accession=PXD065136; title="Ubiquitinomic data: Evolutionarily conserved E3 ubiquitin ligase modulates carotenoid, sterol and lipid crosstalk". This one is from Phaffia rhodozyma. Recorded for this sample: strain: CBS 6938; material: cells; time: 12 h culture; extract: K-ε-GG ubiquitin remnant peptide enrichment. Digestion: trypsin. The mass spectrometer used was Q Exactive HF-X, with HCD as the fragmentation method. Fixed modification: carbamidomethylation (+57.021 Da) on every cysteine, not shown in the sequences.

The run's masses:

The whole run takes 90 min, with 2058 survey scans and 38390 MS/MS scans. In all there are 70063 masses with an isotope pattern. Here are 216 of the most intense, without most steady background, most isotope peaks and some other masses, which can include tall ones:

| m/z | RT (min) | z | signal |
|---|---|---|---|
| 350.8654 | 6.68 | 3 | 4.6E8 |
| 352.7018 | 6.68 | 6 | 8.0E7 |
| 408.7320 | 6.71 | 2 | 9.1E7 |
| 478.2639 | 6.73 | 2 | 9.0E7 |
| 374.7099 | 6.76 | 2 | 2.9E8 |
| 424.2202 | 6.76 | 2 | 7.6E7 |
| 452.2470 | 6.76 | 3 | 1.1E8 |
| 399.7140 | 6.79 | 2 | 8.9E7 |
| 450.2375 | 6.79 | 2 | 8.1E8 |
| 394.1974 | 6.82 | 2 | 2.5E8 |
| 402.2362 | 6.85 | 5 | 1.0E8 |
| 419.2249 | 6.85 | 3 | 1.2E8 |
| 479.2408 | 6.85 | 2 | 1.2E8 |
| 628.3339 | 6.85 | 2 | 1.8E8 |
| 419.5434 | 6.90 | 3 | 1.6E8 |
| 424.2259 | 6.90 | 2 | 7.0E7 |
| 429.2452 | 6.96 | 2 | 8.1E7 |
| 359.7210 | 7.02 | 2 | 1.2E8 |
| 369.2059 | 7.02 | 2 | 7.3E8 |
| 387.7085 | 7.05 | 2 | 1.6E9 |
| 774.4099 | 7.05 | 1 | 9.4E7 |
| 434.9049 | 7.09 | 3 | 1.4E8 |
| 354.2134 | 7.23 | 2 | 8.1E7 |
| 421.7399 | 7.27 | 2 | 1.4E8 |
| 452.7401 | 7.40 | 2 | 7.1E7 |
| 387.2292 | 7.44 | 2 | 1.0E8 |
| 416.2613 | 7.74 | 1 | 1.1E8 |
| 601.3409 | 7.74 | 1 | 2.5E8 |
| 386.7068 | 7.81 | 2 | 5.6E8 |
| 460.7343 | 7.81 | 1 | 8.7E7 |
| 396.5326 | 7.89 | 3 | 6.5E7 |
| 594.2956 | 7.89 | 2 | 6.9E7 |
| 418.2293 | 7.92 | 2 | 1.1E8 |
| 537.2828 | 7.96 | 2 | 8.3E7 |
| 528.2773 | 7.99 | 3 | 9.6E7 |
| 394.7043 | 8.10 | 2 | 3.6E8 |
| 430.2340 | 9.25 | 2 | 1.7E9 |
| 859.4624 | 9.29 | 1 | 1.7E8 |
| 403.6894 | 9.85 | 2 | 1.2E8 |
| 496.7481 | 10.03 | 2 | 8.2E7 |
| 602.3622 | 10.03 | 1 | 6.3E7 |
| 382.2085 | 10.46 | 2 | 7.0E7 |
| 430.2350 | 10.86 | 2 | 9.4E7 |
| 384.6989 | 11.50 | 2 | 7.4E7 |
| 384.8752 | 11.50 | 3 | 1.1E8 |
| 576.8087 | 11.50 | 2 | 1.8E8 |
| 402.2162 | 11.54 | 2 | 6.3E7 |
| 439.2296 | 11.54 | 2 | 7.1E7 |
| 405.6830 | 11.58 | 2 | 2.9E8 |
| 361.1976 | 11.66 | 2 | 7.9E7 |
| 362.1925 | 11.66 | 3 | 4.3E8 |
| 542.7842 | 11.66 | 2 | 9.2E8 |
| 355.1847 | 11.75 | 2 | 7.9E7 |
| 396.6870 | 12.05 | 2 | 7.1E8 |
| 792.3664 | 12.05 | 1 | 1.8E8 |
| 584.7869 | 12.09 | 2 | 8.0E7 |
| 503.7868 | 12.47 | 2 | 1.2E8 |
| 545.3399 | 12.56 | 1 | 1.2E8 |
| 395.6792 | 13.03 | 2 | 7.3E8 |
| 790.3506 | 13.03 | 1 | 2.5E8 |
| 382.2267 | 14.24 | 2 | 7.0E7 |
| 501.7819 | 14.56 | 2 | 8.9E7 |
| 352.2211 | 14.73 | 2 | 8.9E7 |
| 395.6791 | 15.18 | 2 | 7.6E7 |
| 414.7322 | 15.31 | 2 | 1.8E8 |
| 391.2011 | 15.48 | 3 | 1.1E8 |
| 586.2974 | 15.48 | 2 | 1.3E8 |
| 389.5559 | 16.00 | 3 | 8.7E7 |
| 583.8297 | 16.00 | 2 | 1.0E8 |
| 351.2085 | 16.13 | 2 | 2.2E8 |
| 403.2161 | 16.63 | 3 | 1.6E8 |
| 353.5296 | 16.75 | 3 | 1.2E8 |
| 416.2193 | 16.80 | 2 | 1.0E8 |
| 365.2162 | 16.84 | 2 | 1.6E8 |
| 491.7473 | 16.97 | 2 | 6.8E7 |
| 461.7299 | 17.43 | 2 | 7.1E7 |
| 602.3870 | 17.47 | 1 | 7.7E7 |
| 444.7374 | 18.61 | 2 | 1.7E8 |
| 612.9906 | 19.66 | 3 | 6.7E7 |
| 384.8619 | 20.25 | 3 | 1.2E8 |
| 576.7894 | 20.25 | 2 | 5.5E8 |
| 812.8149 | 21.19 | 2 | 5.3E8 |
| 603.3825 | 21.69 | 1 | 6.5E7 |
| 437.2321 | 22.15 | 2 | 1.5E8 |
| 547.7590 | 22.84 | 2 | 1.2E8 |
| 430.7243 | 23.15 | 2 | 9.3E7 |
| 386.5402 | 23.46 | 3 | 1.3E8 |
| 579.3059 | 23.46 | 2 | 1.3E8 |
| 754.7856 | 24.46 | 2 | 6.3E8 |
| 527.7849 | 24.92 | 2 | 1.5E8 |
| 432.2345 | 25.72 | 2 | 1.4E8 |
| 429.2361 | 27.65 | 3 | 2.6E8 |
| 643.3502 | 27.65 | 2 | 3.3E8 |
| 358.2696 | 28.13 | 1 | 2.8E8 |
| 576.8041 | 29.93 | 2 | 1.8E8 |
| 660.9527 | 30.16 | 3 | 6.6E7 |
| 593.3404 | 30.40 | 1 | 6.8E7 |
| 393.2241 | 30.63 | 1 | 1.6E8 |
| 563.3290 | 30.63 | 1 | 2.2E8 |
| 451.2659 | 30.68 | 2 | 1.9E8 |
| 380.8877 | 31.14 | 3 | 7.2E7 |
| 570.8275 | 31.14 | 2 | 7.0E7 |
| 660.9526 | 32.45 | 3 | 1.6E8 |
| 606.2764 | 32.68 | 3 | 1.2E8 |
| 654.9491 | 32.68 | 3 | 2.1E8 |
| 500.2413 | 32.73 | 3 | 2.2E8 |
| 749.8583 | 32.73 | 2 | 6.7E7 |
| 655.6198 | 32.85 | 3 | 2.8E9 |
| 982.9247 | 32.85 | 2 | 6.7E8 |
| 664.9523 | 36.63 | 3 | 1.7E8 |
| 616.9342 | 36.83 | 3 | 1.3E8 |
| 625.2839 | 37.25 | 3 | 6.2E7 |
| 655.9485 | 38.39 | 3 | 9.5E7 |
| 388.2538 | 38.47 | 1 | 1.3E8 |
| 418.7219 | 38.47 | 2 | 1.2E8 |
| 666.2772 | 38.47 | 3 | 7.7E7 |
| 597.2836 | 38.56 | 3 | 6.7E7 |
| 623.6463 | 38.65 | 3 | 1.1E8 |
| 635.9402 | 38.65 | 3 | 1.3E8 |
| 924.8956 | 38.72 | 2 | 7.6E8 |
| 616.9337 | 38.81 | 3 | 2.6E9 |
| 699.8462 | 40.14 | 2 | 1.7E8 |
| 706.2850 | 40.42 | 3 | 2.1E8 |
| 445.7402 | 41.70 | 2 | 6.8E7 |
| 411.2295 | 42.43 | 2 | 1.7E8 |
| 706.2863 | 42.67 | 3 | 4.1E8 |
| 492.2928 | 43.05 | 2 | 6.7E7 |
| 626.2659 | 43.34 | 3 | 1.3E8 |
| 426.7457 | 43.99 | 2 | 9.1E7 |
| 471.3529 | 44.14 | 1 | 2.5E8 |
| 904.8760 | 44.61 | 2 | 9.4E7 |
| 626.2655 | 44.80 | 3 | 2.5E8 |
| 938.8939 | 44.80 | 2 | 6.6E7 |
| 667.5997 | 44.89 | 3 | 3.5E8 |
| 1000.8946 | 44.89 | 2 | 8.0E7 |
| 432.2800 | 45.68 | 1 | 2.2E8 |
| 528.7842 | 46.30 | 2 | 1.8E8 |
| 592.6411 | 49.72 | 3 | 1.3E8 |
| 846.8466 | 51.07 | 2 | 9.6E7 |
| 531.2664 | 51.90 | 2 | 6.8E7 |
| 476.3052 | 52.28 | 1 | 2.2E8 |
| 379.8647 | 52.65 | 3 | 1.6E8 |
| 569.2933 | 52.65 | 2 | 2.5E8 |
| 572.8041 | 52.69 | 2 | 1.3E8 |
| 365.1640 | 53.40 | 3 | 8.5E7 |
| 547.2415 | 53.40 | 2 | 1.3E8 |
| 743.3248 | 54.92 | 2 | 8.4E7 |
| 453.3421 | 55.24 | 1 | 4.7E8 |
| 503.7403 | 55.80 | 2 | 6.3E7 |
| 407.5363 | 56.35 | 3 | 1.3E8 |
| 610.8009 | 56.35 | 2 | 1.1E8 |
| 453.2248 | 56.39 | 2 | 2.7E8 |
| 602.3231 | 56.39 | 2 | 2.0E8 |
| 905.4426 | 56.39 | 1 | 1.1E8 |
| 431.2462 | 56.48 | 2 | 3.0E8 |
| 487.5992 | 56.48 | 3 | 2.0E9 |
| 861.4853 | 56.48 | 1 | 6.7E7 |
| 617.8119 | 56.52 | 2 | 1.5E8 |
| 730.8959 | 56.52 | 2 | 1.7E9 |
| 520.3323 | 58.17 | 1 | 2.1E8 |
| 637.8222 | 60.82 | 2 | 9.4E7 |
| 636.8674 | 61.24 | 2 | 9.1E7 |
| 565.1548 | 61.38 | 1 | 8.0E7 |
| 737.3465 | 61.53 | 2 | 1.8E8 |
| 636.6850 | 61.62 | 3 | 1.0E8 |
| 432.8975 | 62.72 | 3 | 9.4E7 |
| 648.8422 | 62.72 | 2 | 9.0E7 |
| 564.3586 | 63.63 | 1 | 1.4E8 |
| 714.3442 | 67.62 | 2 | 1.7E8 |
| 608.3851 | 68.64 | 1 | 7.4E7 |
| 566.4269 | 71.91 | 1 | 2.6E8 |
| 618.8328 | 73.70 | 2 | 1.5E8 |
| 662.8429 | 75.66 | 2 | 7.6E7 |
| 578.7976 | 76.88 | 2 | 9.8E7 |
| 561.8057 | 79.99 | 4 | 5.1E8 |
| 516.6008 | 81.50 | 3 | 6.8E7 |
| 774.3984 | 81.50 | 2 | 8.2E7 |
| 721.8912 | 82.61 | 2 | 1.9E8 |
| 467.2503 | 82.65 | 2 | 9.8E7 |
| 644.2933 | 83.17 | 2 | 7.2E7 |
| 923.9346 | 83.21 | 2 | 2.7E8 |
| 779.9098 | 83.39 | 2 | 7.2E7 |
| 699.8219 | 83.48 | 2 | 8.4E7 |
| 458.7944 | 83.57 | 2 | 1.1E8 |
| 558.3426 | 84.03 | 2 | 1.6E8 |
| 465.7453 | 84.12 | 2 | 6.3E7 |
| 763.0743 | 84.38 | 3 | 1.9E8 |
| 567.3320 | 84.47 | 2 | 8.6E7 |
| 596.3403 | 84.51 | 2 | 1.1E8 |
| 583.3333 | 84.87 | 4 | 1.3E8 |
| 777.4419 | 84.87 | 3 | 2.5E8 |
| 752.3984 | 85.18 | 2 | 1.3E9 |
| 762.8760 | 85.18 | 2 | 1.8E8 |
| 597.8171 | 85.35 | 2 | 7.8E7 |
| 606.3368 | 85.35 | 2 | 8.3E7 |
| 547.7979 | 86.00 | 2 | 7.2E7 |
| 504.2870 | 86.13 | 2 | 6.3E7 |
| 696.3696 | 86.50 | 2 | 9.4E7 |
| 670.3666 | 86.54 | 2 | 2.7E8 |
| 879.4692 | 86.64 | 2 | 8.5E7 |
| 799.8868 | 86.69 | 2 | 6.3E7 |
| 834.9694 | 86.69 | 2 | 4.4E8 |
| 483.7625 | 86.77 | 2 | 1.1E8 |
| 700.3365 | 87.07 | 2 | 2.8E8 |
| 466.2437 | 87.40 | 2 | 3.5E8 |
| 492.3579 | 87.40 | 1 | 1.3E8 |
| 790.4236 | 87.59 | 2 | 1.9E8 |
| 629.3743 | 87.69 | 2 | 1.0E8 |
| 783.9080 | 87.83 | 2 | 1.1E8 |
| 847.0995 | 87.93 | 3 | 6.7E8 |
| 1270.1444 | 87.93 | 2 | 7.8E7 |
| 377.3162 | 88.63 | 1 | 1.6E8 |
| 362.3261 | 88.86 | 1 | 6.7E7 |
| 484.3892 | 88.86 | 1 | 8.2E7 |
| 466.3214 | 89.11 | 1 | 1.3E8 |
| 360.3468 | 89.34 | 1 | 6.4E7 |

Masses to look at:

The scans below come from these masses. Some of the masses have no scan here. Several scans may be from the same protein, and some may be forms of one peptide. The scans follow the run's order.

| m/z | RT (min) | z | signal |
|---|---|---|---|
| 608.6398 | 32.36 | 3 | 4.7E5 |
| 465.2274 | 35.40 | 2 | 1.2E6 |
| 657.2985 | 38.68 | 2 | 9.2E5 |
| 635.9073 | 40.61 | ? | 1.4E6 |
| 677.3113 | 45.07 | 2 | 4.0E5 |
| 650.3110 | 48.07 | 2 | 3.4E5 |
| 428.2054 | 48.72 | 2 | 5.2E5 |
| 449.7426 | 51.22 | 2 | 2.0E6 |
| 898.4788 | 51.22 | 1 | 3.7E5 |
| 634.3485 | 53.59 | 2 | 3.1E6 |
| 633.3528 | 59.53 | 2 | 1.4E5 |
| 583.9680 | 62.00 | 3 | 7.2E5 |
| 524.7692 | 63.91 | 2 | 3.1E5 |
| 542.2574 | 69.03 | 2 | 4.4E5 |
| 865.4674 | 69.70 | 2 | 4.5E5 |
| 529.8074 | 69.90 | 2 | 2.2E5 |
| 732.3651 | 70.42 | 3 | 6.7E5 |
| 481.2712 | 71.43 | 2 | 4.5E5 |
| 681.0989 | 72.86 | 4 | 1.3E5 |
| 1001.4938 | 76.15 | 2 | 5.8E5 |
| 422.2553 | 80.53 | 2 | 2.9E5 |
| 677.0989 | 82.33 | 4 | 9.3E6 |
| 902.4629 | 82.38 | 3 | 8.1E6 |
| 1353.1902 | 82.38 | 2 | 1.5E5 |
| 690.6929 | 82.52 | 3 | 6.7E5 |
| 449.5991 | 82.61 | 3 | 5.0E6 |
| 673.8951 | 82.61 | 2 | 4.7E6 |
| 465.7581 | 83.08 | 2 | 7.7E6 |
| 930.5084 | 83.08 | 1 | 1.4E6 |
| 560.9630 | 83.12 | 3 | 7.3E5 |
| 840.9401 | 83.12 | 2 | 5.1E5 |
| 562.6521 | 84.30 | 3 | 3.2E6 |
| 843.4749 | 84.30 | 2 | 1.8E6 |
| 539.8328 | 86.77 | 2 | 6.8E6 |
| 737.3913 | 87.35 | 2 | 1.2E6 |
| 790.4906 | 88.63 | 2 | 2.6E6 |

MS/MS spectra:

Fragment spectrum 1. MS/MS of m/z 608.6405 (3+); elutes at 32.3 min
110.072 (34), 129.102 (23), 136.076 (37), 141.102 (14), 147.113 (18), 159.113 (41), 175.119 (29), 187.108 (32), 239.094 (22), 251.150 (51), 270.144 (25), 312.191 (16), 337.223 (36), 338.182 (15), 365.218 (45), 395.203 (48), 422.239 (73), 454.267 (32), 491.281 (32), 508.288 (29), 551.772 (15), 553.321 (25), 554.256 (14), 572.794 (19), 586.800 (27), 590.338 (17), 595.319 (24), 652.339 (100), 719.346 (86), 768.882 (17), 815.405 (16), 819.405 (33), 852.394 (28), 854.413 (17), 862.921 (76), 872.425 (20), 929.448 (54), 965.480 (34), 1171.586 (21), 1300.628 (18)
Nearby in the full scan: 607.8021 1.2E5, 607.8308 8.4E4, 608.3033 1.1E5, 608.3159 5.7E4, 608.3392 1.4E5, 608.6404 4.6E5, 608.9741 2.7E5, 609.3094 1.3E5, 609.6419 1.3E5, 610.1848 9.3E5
Peaks accounted for: {"175.119": "y1", "338.182": "y2", "395.203": "y3", "508.288": "y4", "595.319": "y5", "652.339": "y6", "815.405": "y7", "872.425": "y8", "929.448": "y9", "1171.586": "y10", "1300.628": "y11", "719.346": "y12++", "768.882": "y13++", "819.405": "y14++", "862.921": "y15++", "187.108": "b2", "854.413": "y8-H2O", "270.144": "b3-H2O", "159.113": "a2", "110.072": "imm(H)", "136.076": "imm(Y)"}
Sequences that fit: {"VSTVHEK[+114.0429]GGYGSIGYR": 0.99}

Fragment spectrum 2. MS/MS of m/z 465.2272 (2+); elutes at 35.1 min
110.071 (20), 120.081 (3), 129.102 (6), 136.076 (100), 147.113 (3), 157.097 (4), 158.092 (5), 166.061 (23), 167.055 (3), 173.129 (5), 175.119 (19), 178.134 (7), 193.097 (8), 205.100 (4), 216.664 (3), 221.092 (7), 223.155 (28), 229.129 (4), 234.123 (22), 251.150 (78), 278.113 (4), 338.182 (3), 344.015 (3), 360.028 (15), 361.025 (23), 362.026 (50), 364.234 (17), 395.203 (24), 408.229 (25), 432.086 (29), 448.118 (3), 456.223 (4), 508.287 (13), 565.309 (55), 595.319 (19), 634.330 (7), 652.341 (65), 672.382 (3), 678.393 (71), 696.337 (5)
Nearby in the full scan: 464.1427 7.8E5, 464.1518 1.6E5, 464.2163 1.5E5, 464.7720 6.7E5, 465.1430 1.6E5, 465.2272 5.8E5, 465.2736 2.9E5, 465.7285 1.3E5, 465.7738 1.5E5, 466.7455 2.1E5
Compared with scan 1, this peptide measures about 894.46 Da lighter. Recurring here: scan 1's y1, y2, y3, y4, y5 and y6.
Peaks accounted for: {"175.119": "y1", "338.182": "y2", "395.203": "y3", "508.287": "y4", "595.319": "y5", "652.341": "y6", "278.113": "b3", "158.092": "y1-NH3", "634.330": "y6-H2O", "456.223": "precursor-H2O++", "136.076": "imm(Y)"}
Sequences that fit: {"GGYGSIGYR": 0.99}

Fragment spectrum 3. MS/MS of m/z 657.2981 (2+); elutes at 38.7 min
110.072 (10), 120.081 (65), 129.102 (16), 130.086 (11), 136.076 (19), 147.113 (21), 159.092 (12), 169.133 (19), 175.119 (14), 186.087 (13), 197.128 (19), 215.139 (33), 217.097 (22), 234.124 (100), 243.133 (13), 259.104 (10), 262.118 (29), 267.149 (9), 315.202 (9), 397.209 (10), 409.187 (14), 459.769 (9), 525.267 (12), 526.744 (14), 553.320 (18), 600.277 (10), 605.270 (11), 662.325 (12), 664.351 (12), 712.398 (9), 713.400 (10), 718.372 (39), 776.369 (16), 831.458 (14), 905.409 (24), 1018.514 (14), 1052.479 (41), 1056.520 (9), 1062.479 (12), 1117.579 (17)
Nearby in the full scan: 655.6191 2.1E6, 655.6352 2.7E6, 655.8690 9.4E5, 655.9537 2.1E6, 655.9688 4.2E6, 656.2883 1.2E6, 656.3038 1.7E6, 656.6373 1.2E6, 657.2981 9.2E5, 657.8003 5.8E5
Peaks accounted for: {"147.113": "y1", "397.209": "y3", "525.267": "y4", "662.325": "y5", "776.369": "y6", "905.409": "y7", "1052.479": "y8", "526.744": "y8++", "600.277": "y9++", "262.118": "b2", "409.187": "b3", "129.102": "y1-H2O", "130.086": "y1-NH3", "234.124": "a2", "110.072": "imm(H)", "120.081": "imm(F)", "136.076": "imm(Y)"}
Sequences that fit: {"NFFENHQSYK": 0.99}

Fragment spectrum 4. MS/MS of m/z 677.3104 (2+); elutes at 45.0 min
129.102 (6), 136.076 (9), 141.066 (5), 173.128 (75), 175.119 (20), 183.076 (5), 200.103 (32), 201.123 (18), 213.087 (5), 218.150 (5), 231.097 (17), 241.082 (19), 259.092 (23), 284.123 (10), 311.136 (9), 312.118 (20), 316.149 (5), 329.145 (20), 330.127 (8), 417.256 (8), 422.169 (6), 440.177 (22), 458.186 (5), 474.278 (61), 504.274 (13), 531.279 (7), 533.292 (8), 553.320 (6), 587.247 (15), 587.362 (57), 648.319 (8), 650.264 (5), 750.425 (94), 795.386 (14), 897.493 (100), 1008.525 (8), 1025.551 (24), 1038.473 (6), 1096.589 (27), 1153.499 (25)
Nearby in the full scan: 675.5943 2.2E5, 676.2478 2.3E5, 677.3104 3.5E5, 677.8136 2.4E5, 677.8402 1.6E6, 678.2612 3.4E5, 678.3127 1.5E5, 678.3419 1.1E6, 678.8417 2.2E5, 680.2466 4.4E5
Peaks accounted for: {"218.150": "y2", "533.292": "y5", "648.319": "y6", "795.386": "y7", "1038.473": "y9", "1153.499": "y10", "201.123": "b2", "316.149": "b3", "129.102": "y1-H2O", "173.128": "a2"}
Sequences that fit: {"TVDNEFDSEVAK": 0.99}

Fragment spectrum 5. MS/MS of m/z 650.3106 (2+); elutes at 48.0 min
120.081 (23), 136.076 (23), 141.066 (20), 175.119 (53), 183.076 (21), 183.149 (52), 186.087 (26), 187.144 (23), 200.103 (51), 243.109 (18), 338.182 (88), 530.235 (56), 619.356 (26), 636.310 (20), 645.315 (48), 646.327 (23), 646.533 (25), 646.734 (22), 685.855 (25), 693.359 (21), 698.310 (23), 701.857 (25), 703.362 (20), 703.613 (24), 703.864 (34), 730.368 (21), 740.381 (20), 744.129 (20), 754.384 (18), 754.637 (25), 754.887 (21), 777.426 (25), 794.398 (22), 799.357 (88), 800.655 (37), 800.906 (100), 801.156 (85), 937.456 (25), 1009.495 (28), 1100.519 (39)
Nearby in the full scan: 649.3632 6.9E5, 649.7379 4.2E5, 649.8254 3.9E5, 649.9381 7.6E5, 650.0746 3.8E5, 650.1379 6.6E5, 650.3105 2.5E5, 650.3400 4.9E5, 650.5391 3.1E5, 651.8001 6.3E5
Peaks accounted for: {"175.119": "y1", "619.356": "y5", "777.426": "y7", "937.456": "y8", "1100.519": "y9", "200.103": "b2", "183.076": "b2-NH3", "136.076": "imm(Y)"}
Sequences that fit: {"AQYCGTPYLAR": 0.95}

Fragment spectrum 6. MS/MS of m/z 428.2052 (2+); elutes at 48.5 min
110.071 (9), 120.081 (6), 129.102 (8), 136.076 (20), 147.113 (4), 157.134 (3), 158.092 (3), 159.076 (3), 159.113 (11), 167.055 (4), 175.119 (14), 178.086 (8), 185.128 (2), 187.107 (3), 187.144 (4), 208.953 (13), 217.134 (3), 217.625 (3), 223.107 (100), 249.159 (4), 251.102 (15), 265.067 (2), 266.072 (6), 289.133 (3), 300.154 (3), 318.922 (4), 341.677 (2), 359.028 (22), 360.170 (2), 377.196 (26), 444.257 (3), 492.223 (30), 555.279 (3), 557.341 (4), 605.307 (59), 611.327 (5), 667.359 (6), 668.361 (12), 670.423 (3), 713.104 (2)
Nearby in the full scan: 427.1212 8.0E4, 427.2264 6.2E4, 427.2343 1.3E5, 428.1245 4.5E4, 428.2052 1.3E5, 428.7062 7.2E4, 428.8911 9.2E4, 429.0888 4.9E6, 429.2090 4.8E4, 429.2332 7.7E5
Peaks accounted for: {"175.119": "y1", "377.196": "y3", "492.223": "y4", "605.307": "y5", "251.102": "b2", "158.092": "y1-NH3", "289.133": "y2-NH3", "360.170": "y3-NH3", "223.107": "a2", "300.154": "internal LDA", "136.076": "imm(Y)"}
Sequences that fit: {"SYLDAMR": 0.98}

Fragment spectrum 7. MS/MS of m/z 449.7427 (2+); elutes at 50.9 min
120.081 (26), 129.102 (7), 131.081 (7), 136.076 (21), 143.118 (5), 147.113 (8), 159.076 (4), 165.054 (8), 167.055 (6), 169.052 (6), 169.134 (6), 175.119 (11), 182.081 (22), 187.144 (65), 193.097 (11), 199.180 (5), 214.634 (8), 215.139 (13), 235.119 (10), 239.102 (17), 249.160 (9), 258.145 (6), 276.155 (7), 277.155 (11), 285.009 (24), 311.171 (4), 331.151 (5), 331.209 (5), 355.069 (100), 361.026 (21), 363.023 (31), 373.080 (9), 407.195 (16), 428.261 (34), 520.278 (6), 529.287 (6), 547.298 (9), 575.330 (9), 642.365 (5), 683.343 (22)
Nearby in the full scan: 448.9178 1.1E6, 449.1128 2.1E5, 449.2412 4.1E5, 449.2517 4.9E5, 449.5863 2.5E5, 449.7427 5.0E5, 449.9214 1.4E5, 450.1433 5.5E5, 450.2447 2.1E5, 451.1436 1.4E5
Peaks accounted for: {"147.113": "y1", "276.155": "y2", "407.195": "y3", "520.278": "y4", "683.343": "y5", "215.139": "b2", "129.102": "y1-H2O", "258.145": "y2-H2O", "187.144": "a2", "136.076": "imm(Y)"}
Sequences that fit: {"TLYIMEK at M+1": 0.99}

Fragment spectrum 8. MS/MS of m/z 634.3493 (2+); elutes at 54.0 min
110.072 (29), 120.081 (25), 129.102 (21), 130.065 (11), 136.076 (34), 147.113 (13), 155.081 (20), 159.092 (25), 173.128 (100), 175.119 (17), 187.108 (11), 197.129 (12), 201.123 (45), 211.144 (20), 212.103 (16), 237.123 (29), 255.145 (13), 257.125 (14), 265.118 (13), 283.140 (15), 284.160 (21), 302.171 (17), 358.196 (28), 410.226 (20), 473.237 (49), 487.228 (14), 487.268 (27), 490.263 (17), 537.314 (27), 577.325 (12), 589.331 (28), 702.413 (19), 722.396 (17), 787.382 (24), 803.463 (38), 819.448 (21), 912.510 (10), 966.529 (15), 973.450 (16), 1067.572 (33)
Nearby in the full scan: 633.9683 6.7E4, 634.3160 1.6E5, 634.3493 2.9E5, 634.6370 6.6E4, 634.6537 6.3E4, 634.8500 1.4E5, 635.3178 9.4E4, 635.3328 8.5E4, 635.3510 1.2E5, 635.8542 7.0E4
Peaks accounted for: {"147.113": "y1", "490.263": "y4", "589.331": "y5", "702.413": "y6", "803.463": "y7", "966.529": "y8", "1067.572": "y9", "201.123": "b2", "302.171": "b3", "129.102": "y1-H2O", "473.237": "y4-NH3", "284.160": "b3-H2O", "173.128": "a2", "237.123": "internal TY-CO", "257.125": "internal QQ", "265.118": "internal TY", "136.076": "imm(Y)"}
Sequences that fit: {"SITYTLVQQSK": 0.99}

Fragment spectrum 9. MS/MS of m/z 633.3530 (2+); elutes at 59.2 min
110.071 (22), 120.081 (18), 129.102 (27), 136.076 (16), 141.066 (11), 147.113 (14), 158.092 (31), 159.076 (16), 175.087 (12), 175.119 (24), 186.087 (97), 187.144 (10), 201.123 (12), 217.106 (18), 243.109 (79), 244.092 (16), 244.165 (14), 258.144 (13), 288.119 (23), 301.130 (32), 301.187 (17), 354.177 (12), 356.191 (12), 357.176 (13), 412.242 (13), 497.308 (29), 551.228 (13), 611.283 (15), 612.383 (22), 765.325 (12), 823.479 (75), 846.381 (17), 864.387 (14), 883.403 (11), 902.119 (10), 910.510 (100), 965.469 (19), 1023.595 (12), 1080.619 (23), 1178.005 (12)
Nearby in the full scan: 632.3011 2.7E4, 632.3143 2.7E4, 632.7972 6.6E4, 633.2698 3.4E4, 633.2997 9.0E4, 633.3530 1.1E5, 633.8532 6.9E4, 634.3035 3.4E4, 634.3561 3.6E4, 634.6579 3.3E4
Peaks accounted for: {"175.119": "y1", "612.383": "y5", "823.479": "y7", "412.242": "y7++", "910.510": "y8", "1023.595": "y9", "1080.619": "y10", "186.087": "b2", "243.109": "b3", "356.191": "b4", "158.092": "a2", "201.123": "internal IS", "258.144": "internal GIS"}
Sequences that fit: {"NAGISPNPINLR": 0.99}

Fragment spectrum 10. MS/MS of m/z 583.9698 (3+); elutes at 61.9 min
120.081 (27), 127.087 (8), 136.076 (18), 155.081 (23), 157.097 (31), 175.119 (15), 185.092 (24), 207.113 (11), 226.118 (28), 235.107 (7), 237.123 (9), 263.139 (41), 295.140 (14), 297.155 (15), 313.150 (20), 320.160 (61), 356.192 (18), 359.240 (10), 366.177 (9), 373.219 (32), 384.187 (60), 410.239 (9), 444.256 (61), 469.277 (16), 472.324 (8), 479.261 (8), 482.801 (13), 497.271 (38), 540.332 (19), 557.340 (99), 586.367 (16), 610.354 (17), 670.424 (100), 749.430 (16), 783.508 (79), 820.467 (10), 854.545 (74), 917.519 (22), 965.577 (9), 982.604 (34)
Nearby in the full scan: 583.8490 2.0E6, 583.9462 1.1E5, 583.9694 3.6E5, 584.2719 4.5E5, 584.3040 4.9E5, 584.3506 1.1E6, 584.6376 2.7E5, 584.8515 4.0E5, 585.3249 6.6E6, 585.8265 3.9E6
Peaks accounted for: {"175.119": "y1", "359.240": "y3", "472.324": "y4", "586.367": "y5", "749.430": "y6", "820.467": "y7", "917.519": "y8", "235.107": "b2", "207.113": "a2", "120.081": "imm(F)", "136.076": "imm(Y)"}
Sequences that fit: {"FSSK[+114.0429]DGPPAYNIALR": 0.90}

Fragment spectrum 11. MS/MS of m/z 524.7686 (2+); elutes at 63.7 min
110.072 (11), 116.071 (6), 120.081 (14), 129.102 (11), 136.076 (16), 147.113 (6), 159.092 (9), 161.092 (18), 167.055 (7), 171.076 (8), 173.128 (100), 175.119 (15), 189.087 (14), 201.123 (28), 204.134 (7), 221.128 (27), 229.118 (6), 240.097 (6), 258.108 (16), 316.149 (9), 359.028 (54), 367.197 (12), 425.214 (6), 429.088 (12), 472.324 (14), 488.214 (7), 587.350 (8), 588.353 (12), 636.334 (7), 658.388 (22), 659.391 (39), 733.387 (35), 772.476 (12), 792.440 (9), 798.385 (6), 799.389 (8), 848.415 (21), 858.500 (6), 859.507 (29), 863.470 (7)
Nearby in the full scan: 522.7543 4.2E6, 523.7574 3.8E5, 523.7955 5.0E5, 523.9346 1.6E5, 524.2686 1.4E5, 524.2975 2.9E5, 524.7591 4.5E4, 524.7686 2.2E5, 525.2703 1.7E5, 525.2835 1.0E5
Peaks accounted for: {"147.113": "y1", "636.334": "y5", "733.387": "y6", "367.197": "y6++", "848.415": "y7", "201.123": "b2", "316.149": "b3", "129.102": "y1-H2O", "173.128": "a2", "488.214": "internal PFDQ", "120.081": "imm(F)"}
Sequences that fit: {"SIDPFDQVK": 0.99}

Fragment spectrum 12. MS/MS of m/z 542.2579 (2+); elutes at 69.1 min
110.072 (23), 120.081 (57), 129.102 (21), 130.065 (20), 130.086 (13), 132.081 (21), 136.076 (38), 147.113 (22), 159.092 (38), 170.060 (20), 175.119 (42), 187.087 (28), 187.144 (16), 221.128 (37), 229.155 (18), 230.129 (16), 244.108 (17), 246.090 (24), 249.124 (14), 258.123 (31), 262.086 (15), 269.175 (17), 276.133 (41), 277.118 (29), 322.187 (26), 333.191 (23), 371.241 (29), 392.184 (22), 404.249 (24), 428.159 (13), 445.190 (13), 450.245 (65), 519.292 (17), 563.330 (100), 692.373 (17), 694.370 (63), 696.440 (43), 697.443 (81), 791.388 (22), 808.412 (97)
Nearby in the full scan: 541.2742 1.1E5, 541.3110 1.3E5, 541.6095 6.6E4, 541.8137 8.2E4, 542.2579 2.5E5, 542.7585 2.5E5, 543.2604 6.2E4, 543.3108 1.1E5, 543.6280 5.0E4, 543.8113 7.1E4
Peaks accounted for: {"175.119": "y1", "322.187": "y2", "450.245": "y3", "563.330": "y4", "694.370": "y5", "808.412": "y6", "791.388": "y6-NH3", "120.081": "imm(F)"}
Sequences that fit: {"SGMNMIQFR": 0.99}

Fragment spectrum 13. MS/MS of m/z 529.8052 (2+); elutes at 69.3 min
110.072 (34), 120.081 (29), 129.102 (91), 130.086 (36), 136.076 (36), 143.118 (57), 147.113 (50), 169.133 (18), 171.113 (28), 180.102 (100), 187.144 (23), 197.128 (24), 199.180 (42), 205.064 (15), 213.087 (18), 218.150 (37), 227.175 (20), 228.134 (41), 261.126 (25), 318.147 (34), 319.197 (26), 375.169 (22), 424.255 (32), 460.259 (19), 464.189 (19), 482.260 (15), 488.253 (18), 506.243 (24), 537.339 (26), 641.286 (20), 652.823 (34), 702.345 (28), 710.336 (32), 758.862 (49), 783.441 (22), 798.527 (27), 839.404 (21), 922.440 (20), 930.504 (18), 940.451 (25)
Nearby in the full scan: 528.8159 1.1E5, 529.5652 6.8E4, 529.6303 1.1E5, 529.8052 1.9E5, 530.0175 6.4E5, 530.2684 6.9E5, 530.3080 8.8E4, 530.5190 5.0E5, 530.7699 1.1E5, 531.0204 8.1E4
Peaks accounted for: {"147.113": "y1", "218.150": "y2", "783.441": "y7", "930.504": "y8", "129.102": "y1-H2O", "130.086": "y1-NH3", "180.102": "y4-NH3++", "120.081": "imm(F)"}
Sequences that fit: {"KFIFFSAAK": 0.99}
Further peaks fit a co-eluting peptide: LM[+15.9949]GLGLPDGGHLTHGYYTAK [z=4] - b2 261.126, b3 318.147, y3 319.197, y4 482.260, b5 488.253, y6 702.345, y7 839.404, y8 940.451

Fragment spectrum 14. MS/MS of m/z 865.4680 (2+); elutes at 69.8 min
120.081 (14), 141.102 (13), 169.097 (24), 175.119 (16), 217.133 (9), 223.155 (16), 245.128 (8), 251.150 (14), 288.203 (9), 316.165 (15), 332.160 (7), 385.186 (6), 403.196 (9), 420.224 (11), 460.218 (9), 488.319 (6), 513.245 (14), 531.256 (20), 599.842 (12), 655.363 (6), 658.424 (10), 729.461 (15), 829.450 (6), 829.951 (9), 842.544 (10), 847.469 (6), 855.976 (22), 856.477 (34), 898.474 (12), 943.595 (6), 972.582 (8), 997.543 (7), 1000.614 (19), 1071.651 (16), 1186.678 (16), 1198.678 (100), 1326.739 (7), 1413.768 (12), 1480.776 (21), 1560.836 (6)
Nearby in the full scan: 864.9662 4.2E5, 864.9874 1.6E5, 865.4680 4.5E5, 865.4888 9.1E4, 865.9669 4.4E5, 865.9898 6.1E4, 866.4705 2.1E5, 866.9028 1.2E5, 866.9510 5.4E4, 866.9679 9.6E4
Peaks accounted for: {"175.119": "y1", "288.203": "y2", "972.582": "y7", "1198.678": "y9", "599.842": "y9++", "1326.739": "y10", "1413.768": "y11", "1560.836": "y12", "829.450": "y13++", "169.097": "b2", "316.165": "b3", "403.196": "b4", "531.256": "b5", "655.363": "y10-NH3++", "385.186": "b4-H2O", "513.245": "b5-H2O", "141.102": "a2", "217.133": "internal PF-CO", "245.128": "internal PF", "332.160": "internal PFS", "460.218": "internal PFSQ", "120.081": "imm(F)", "829.951": "y13++ isotope"}
Sequences that fit: {"APFSQPESEK[+114.0429]LLLR at M+1": 0.99}

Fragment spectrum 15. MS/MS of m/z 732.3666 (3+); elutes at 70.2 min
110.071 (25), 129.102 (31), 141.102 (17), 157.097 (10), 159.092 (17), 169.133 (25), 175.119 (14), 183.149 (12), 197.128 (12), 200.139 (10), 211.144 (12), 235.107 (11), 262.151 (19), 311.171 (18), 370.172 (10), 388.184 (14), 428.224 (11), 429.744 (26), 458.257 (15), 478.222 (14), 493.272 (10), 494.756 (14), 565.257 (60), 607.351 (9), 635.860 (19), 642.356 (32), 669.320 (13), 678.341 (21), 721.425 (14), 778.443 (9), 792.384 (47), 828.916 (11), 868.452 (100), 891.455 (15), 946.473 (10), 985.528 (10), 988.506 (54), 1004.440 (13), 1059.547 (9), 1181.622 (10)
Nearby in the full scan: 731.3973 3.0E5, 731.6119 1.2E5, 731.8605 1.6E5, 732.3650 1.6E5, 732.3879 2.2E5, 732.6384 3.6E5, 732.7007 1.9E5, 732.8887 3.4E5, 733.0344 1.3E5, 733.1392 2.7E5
Peaks accounted for: {"175.119": "y1", "642.356": "y5", "868.452": "y7", "1181.622": "y9", "428.224": "internal NAK[+114.0429]", "159.092": "imm(W)"}
Sequences that fit: {"GSDGVWANLNAK[+114.0429]PEPEQIR": 0.60, "other": 0.40}

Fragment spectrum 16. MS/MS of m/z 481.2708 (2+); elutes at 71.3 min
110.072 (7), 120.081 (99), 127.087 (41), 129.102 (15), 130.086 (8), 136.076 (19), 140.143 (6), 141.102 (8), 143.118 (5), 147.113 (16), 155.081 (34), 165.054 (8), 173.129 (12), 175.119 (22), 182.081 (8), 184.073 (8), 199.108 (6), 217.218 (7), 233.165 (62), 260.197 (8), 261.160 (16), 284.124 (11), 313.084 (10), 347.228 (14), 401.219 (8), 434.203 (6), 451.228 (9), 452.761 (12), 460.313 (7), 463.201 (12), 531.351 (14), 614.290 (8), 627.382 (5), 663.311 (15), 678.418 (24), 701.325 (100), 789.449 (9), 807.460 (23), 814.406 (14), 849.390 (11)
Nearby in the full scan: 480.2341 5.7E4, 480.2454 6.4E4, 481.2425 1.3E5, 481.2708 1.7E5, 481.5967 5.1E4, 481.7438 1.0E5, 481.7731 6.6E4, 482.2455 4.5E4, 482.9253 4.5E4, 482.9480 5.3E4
Peaks accounted for: {"147.113": "y1", "260.197": "y2", "347.228": "y3", "460.313": "y4", "531.351": "y5", "678.418": "y6", "807.460": "y7", "452.761": "y8++", "155.081": "b2", "284.124": "b3", "129.102": "y1-H2O", "130.086": "y1-NH3", "789.449": "y7-H2O", "127.087": "a2", "120.081": "imm(F)"}
Sequences that fit: {"GPEFALSIK": 0.99}

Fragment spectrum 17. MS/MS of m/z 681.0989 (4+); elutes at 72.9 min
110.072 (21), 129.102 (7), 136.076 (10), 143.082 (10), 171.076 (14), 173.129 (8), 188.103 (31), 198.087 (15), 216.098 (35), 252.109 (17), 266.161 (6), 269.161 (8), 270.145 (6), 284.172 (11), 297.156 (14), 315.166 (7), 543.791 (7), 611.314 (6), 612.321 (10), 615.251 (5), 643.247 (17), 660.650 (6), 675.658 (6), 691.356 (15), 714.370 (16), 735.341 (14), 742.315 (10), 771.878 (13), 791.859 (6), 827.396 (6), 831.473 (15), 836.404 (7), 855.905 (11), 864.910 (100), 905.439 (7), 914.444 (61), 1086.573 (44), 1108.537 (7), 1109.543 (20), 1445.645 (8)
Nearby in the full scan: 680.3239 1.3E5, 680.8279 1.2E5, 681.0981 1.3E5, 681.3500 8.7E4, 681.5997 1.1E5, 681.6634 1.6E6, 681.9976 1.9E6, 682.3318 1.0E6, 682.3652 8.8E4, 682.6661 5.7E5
Peaks accounted for: {"831.473": "y8", "611.314": "b6", "129.102": "y1-H2O", "297.156": "b6-H2O++", "110.072": "imm(H)", "136.076": "imm(Y)"}
Sequences that fit: {"THTTAVSTQM[+15.9949]LYNLANQPGGFKPTK": 0.60, "other": 0.40}

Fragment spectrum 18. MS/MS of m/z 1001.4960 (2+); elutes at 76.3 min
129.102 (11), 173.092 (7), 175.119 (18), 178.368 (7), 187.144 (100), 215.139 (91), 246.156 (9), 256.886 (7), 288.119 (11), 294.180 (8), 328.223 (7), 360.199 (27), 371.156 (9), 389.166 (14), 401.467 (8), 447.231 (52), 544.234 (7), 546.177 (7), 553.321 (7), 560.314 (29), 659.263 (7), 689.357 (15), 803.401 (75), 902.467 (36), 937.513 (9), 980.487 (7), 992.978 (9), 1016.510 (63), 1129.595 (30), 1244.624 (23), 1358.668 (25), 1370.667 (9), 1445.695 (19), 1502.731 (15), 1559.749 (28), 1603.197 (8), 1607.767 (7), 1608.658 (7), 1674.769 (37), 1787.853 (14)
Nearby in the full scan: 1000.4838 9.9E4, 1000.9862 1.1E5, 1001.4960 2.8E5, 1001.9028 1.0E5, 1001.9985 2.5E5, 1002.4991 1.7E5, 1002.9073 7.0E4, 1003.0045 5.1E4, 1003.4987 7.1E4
Peaks accounted for: {"175.119": "y1", "246.156": "y2", "360.199": "y4", "447.231": "y5", "560.314": "y6", "689.357": "y7", "803.401": "y8", "902.467": "y9", "1016.510": "y10", "1129.595": "y11", "1244.624": "y12", "1358.668": "y13", "1445.695": "y14", "1502.731": "y15", "1559.749": "y16", "1674.769": "y17", "1787.853": "y18", "215.139": "b2", "328.223": "b3", "187.144": "a2", "992.978": "precursor-NH3++"}
Sequences that fit: {"TIIDGGSNDLNVNELSGGAR": 0.99}

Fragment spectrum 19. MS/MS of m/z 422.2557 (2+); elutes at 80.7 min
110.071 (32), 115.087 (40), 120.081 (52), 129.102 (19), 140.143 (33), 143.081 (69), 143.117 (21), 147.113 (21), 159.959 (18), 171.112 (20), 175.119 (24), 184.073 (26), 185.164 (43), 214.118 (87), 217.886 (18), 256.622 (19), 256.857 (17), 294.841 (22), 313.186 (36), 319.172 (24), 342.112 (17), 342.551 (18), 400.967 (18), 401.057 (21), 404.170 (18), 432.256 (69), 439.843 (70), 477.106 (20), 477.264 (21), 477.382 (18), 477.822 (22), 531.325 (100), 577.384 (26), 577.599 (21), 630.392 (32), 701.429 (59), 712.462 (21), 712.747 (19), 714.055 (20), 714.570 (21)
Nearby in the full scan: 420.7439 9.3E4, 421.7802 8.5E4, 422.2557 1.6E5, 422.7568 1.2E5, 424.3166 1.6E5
Peaks accounted for: {"147.113": "y1", "531.325": "y4", "630.392": "y5", "701.429": "y6", "143.081": "b2", "214.118": "b3", "313.186": "b4", "129.102": "y1-H2O", "115.087": "a2"}
Sequences that fit: {"AAAVRLDK": 0.40, "other": 0.60}

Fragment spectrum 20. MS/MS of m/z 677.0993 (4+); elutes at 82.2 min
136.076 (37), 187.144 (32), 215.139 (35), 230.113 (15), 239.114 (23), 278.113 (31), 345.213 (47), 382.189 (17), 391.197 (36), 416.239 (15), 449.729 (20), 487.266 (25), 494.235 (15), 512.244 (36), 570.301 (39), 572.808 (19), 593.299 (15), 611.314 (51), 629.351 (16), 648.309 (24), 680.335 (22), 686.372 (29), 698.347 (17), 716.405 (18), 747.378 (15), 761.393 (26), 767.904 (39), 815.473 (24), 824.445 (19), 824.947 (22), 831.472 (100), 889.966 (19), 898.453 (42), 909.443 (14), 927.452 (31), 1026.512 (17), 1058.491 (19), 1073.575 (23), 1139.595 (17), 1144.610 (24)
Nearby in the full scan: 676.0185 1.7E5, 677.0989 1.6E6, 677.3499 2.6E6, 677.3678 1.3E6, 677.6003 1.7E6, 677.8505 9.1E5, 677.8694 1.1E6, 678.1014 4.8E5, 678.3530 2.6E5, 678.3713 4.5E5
Peaks accounted for: {"345.213": "y3", "831.472": "y8", "416.239": "y8++", "1073.575": "y10", "1144.610": "y11", "572.808": "y11++", "629.351": "y12++", "686.372": "y13++", "767.904": "y14++", "824.445": "y15++", "889.966": "y16++", "239.114": "b2", "512.244": "b5", "611.314": "b6", "698.347": "b7", "927.452": "b9", "1058.491": "b10", "716.405": "y7-H2O", "494.235": "b5-H2O", "593.299": "b6-H2O", "680.335": "b7-H2O", "391.197": "b8-H2O++", "909.443": "b9-H2O", "230.113": "internal TQ", "278.113": "internal YN", "487.266": "internal PGGFK", "136.076": "imm(Y)", "824.947": "y15++ isotope"}
Sequences that fit: {"THTTAVSTQMLYNLANQPGGFKPTK": 0.99}
Further peaks fit a co-eluting peptide: TILQHLSEAWR [z=2] - b2 215.139, y5 648.309, y6 761.393, y7 898.453, y8 1026.512, y9 1139.595

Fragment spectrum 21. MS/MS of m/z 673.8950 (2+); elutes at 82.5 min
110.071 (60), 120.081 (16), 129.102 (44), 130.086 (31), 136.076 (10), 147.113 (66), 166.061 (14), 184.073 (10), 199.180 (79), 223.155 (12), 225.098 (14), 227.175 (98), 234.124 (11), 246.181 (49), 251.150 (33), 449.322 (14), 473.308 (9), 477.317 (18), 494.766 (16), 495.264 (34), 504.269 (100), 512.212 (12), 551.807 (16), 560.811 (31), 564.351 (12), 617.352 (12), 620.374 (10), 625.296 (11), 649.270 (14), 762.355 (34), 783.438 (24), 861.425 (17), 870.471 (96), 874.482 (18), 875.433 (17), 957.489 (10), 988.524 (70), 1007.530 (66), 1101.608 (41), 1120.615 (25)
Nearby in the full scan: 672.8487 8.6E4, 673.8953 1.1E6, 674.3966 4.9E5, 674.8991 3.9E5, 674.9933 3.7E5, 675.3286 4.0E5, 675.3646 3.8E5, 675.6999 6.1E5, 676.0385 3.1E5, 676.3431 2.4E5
Peaks accounted for: {"147.113": "y1", "246.181": "y2", "473.308": "y4", "620.374": "y5", "783.438": "y6", "870.471": "y7", "1007.530": "y8", "504.269": "y8++", "1120.615": "y9", "560.811": "y9++", "617.352": "y10++", "227.175": "b2", "477.317": "b4", "564.351": "b5", "874.482": "b7", "988.524": "b8", "494.766": "b8++", "1101.608": "b9", "129.102": "y1-H2O", "130.086": "y1-NH3", "495.264": "y8-H2O++", "551.807": "y9-H2O++", "199.180": "a2", "449.322": "a4", "223.155": "internal IH-CO", "225.098": "internal HS", "251.150": "internal IH", "512.212": "internal SYFN", "110.071": "imm(H)", "120.081": "imm(F)", "136.076": "imm(Y)"}
Sequences that fit: {"LLIHSYFNIVK": 0.99}

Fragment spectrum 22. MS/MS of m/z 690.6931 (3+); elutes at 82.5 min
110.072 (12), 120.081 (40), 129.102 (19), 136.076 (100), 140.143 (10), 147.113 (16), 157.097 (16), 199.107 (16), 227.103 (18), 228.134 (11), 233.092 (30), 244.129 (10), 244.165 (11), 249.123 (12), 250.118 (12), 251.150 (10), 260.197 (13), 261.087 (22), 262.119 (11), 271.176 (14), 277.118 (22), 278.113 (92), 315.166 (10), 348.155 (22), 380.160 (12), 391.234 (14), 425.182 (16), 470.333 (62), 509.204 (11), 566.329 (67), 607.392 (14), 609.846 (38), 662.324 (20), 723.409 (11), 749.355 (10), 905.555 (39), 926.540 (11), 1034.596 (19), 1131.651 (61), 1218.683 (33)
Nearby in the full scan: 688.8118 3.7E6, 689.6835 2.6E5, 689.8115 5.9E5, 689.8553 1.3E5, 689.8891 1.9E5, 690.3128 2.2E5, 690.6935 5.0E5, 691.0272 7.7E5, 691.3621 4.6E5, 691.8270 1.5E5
Peaks accounted for: {"147.113": "y1", "260.197": "y2", "470.333": "y4", "607.392": "y5", "905.555": "y9", "1034.596": "y10", "1131.651": "y11", "566.329": "y11++", "1218.683": "y12", "609.846": "y12++", "723.409": "y15++", "278.113": "b2", "425.182": "b3", "129.102": "y1-H2O", "261.087": "b2-NH3", "250.118": "a2", "157.097": "internal GV", "199.107": "internal PE-CO", "227.103": "internal PE", "228.134": "internal AGV", "244.129": "internal GVS", "249.123": "internal FE-CO", "251.150": "internal LH", "262.119": "internal NF", "277.118": "internal FE", "315.166": "internal AGVS", "348.155": "internal FEA", "110.072": "imm(H)", "120.081": "imm(F)", "136.076": "imm(Y)"}
Sequences that fit: {"YNFEAAGVSPEGGALHPLLK": 0.99}

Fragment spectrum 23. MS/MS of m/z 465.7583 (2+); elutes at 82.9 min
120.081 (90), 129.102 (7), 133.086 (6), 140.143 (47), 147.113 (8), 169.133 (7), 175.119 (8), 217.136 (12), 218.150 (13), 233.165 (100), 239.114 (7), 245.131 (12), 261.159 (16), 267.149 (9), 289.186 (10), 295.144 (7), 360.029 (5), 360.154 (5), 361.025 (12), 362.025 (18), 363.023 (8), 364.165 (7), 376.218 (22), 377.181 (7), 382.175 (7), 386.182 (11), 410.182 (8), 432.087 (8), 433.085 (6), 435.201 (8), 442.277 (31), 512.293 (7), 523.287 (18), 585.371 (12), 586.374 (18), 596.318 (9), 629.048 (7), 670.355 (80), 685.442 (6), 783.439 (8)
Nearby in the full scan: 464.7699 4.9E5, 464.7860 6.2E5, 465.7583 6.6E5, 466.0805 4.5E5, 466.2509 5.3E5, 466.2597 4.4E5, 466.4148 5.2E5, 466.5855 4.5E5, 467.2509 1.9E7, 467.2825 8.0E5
Compared with scan 13, this peptide measures about 128.09 Da lighter. Shared peaks include scan 13's y1, y2 and y7.
Peaks accounted for: {"147.113": "y1", "218.150": "y2", "289.186": "y3", "376.218": "y4", "523.287": "y5", "670.355": "y6", "783.439": "y7", "261.159": "b2", "129.102": "y1-H2O", "233.165": "a2", "267.149": "internal FF-CO", "295.144": "internal FF", "364.165": "internal FFS-H2O", "377.181": "internal FSAA", "382.175": "internal FFS", "120.081": "imm(F)"}
Sequences that fit: {"FIFFSAAK": 0.99}

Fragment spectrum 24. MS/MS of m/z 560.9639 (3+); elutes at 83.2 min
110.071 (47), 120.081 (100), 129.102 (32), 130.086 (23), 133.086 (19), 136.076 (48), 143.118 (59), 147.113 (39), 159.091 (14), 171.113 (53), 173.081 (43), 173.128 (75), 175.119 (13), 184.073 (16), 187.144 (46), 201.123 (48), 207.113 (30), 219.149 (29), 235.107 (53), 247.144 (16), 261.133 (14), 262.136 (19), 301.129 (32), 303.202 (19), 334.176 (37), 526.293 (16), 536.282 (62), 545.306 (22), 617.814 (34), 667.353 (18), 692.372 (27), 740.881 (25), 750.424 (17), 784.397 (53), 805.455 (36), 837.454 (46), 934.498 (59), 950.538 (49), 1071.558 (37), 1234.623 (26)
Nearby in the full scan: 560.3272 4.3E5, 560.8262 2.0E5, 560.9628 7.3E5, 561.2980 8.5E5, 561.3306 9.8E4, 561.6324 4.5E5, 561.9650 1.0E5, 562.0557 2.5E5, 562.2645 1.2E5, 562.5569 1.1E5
Peaks accounted for: {"147.113": "y1", "303.202": "y3", "545.306": "y5", "692.372": "y6", "805.455": "y7", "934.498": "y8", "1071.558": "y9", "536.282": "y9++", "1234.623": "y10", "617.814": "y10++", "667.353": "y11++", "740.881": "y12++", "784.397": "y13++", "201.123": "b2", "129.102": "y1-H2O", "130.086": "y1-NH3", "173.128": "a2", "207.113": "internal SF-CO", "219.149": "internal FV-CO", "235.107": "internal SF", "247.144": "internal FV", "301.129": "internal YH", "334.176": "internal SFV", "110.071": "imm(H)", "120.081": "imm(F)", "136.076": "imm(Y)"}
Sequences that fit: {"ISFVYHELFNQGVK": 0.99}

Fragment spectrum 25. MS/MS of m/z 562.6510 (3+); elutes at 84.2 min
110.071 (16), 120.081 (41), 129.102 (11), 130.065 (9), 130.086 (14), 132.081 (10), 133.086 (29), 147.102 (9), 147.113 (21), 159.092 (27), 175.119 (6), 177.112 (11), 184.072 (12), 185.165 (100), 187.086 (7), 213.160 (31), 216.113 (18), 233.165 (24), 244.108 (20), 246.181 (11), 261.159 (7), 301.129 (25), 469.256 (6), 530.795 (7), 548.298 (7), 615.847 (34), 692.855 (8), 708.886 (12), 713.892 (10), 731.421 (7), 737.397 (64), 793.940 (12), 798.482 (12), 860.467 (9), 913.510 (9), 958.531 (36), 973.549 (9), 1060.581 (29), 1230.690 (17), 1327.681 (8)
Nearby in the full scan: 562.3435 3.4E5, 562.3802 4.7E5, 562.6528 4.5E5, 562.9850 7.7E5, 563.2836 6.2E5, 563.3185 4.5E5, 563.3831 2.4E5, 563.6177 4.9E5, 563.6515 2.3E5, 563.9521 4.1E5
Peaks accounted for: {"147.113": "y1", "246.181": "y2", "731.421": "y6", "860.467": "y7", "973.549": "y8", "1060.581": "y9", "530.795": "y9++", "1230.690": "y11", "615.847": "y11++", "708.886": "y12++", "737.397": "y13++", "793.940": "y14++", "213.160": "b2", "129.102": "y1-H2O", "130.086": "y1-NH3", "185.165": "a2", "216.113": "internal GW-CO", "244.108": "internal GW", "301.129": "internal GWG", "159.092": "imm(W)"}
Sequences that fit: {"VLGWGLSLERPTMVK": 0.99}

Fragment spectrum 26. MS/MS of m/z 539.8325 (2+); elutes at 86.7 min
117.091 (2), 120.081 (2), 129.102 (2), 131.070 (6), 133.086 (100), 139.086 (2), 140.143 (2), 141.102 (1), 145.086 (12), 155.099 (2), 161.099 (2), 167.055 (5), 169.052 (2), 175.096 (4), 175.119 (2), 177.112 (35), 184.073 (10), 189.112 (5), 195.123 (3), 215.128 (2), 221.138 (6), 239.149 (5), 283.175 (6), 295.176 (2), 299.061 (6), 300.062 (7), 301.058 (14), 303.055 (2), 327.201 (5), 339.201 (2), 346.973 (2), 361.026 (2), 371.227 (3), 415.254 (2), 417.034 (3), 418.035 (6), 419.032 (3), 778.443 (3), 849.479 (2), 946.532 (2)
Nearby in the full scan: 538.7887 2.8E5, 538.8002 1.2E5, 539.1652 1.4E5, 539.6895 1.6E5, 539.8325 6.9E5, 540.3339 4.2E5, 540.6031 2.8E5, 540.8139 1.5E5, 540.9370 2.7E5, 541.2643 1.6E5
Peaks accounted for: nothing assigned
Sequences that fit: no peptide assigned

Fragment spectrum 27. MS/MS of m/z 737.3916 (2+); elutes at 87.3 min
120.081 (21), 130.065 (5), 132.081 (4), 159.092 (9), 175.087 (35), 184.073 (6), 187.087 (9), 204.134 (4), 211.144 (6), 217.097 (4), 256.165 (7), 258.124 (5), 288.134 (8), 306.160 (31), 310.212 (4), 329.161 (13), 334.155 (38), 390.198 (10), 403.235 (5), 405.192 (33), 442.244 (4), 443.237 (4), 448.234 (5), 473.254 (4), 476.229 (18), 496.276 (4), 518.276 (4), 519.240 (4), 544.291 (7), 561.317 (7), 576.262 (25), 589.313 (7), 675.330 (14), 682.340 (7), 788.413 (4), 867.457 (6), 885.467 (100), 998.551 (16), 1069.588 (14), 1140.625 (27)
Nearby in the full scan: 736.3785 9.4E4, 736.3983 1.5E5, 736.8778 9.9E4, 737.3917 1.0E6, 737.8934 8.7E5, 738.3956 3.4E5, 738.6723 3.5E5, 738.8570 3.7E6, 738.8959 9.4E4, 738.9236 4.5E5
Peaks accounted for: {"204.134": "y2", "390.198": "y4", "519.240": "y5", "576.262": "y6", "675.330": "y7", "788.413": "y8", "885.467": "y9", "443.237": "y9++", "998.551": "y10", "1069.588": "y11", "1140.625": "y12", "334.155": "b2", "405.192": "b3", "476.229": "b4", "589.313": "b5", "329.161": "y7-H2O++", "867.457": "y9-H2O", "306.160": "a2", "448.234": "a4", "561.317": "a5", "211.144": "internal LP", "256.165": "internal AAL", "258.124": "internal WA", "310.212": "internal PLV", "442.244": "internal WAAL", "496.276": "internal PLVGE", "120.081": "imm(F)", "159.092": "imm(W)"}
Sequences that fit: {"FWAALPLVGEGEGK": 0.99}

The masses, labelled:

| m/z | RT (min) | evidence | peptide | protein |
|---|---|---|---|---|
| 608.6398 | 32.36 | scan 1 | VSTVHEK[+114.0429]GGYGSIGYR | phenylalanine--tRNA ligase (A0A0F7SWM0) |
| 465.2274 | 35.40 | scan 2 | GGYGSIGYR | phenylalanine--tRNA ligase (A0A0F7SWM0) |
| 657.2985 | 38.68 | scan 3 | NFFENHQSYK | Vacuolar protein sorting-associated protein 1 (A0A0F7SHU2) |
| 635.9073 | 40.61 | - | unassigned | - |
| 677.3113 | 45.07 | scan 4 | TVDNEFDSEVAK | Bar-domain-containing protein (A0A0F7SM95) |
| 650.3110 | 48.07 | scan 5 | AQYCGTPYLAR | Vacuolar protein sorting-associated protein 1 (A0A0F7SHU2) |
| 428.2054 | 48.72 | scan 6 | SYLDAMR | Bar-domain-containing protein (A0A0F7SM95) |
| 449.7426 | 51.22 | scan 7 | TLYIMEK at M+1 | DNA replication licensing factor MCM5 (A0A0F7SJH2) |
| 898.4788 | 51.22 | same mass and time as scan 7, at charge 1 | TLYIMEK at M+1 | DNA replication licensing factor MCM5 (A0A0F7SJH2) |
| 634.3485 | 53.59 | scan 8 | SITYTLVQQSK | Vacuolar protein sorting-associated protein 1 (A0A0F7SHU2) |
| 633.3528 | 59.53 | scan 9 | NAGISPNPINLR | Vacuolar protein sorting-associated protein 1 (A0A0F7SHU2) |
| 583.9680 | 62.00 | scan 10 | FSSK[+114.0429]DGPPAYNIALR | Golgi-associated protein/Nedd4 WW domain-binding protein (A0A0F7SST6) |
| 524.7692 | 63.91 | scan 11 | SIDPFDQVK | Vacuolar protein sorting-associated protein 1 (A0A0F7SHU2) |
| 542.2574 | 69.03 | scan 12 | SGMNMIQFR | DNA replication licensing factor MCM5 (A0A0F7SJH2) |
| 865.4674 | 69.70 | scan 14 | APFSQPESEK[+114.0429]LLLR at M+1 | phenylalanine--tRNA ligase (A0A0F7SWM0) |
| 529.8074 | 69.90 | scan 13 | KFIFFSAAK | phenylalanine--tRNA ligase (A0A0F7SWM0) |
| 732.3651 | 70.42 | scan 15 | GSDGVWANLNAK[+114.0429]PEPEQIR (uncertain) | Golgi-associated protein/Nedd4 WW domain-binding protein (A0A0F7SST6), if the peptide is right |
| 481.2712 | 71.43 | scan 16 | GPEFALSIK | phenylalanine--tRNA ligase (A0A0F7SWM0) |
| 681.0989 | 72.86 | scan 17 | THTTAVSTQM[+15.9949]LYNLANQPGGFKPTK (uncertain) | phenylalanine--tRNA ligase (A0A0F7SWM0), if the peptide is right |
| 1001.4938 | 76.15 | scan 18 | TIIDGGSNDLNVNELSGGAR | Vacuolar protein sorting-associated protein 1 (A0A0F7SHU2) |
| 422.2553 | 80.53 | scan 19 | AAAVRLDK (only a guess) | phenylalanine--tRNA ligase (A0A0F7SWM0), if the peptide is right |
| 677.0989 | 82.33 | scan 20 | THTTAVSTQMLYNLANQPGGFKPTK | phenylalanine--tRNA ligase (A0A0F7SWM0) |
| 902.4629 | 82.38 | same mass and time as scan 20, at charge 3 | THTTAVSTQMLYNLANQPGGFKPTK | phenylalanine--tRNA ligase (A0A0F7SWM0) |
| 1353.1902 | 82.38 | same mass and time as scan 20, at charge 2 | THTTAVSTQMLYNLANQPGGFKPTK | phenylalanine--tRNA ligase (A0A0F7SWM0) |
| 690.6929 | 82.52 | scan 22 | YNFEAAGVSPEGGALHPLLK | phenylalanine--tRNA ligase (A0A0F7SWM0) |
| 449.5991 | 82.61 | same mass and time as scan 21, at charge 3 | LLIHSYFNIVK | Vacuolar protein sorting-associated protein 1 (A0A0F7SHU2) |
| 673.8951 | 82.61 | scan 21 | LLIHSYFNIVK | Vacuolar protein sorting-associated protein 1 (A0A0F7SHU2) |
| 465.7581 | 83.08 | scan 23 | FIFFSAAK | phenylalanine--tRNA ligase (A0A0F7SWM0) |
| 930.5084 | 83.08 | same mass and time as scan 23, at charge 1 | FIFFSAAK | phenylalanine--tRNA ligase (A0A0F7SWM0) |
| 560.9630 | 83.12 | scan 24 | ISFVYHELFNQGVK | Vacuolar protein sorting-associated protein 1 (A0A0F7SHU2) |
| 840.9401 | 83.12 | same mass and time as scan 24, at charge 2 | ISFVYHELFNQGVK | Vacuolar protein sorting-associated protein 1 (A0A0F7SHU2) |
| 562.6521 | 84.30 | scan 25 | VLGWGLSLERPTMVK | phenylalanine--tRNA ligase (A0A0F7SWM0) |
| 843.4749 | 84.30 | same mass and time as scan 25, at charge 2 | VLGWGLSLERPTMVK | phenylalanine--tRNA ligase (A0A0F7SWM0) |
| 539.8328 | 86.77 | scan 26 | unassigned | - |
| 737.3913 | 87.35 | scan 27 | FWAALPLVGEGEGK | phenylalanine--tRNA ligase (A0A0F7SWM0) |
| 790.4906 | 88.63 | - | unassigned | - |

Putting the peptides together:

- Scans 1, 2, 13, 14, 16, 20, 22, 23, 25 and 27: 10 peptides of phenylalanine--tRNA ligase (A0A0F7SWM0, Phaffia rhodozyma). These scans cover residues 89-102, 180-197, 222-241, 308-362 and 467-481 of its 513 residues. Scans 17 and 19 may belong here too.
- Scans 3, 5, 8, 9, 11, 18, 21 and 24: 8 peptides of Vacuolar protein sorting-associated protein 1 (A0A0F7SHU2, Phaffia rhodozyma). These scans cover residues 135-146, 280-289, 292-302, 363-405, 614-624 and 634-644 of its 695 residues.
- Scans 4 and 6: 2 peptides of Bar-domain-containing protein (A0A0F7SM95, Phaffia rhodozyma). These scans cover residues 27-38 and 55-61 of its 264 residues.
- Scans 7 and 12: 2 peptides of DNA replication licensing factor MCM5 (A0A0F7SJH2, Phaffia rhodozyma). These scans cover residues 158-166 and 738-744 of its 762 residues.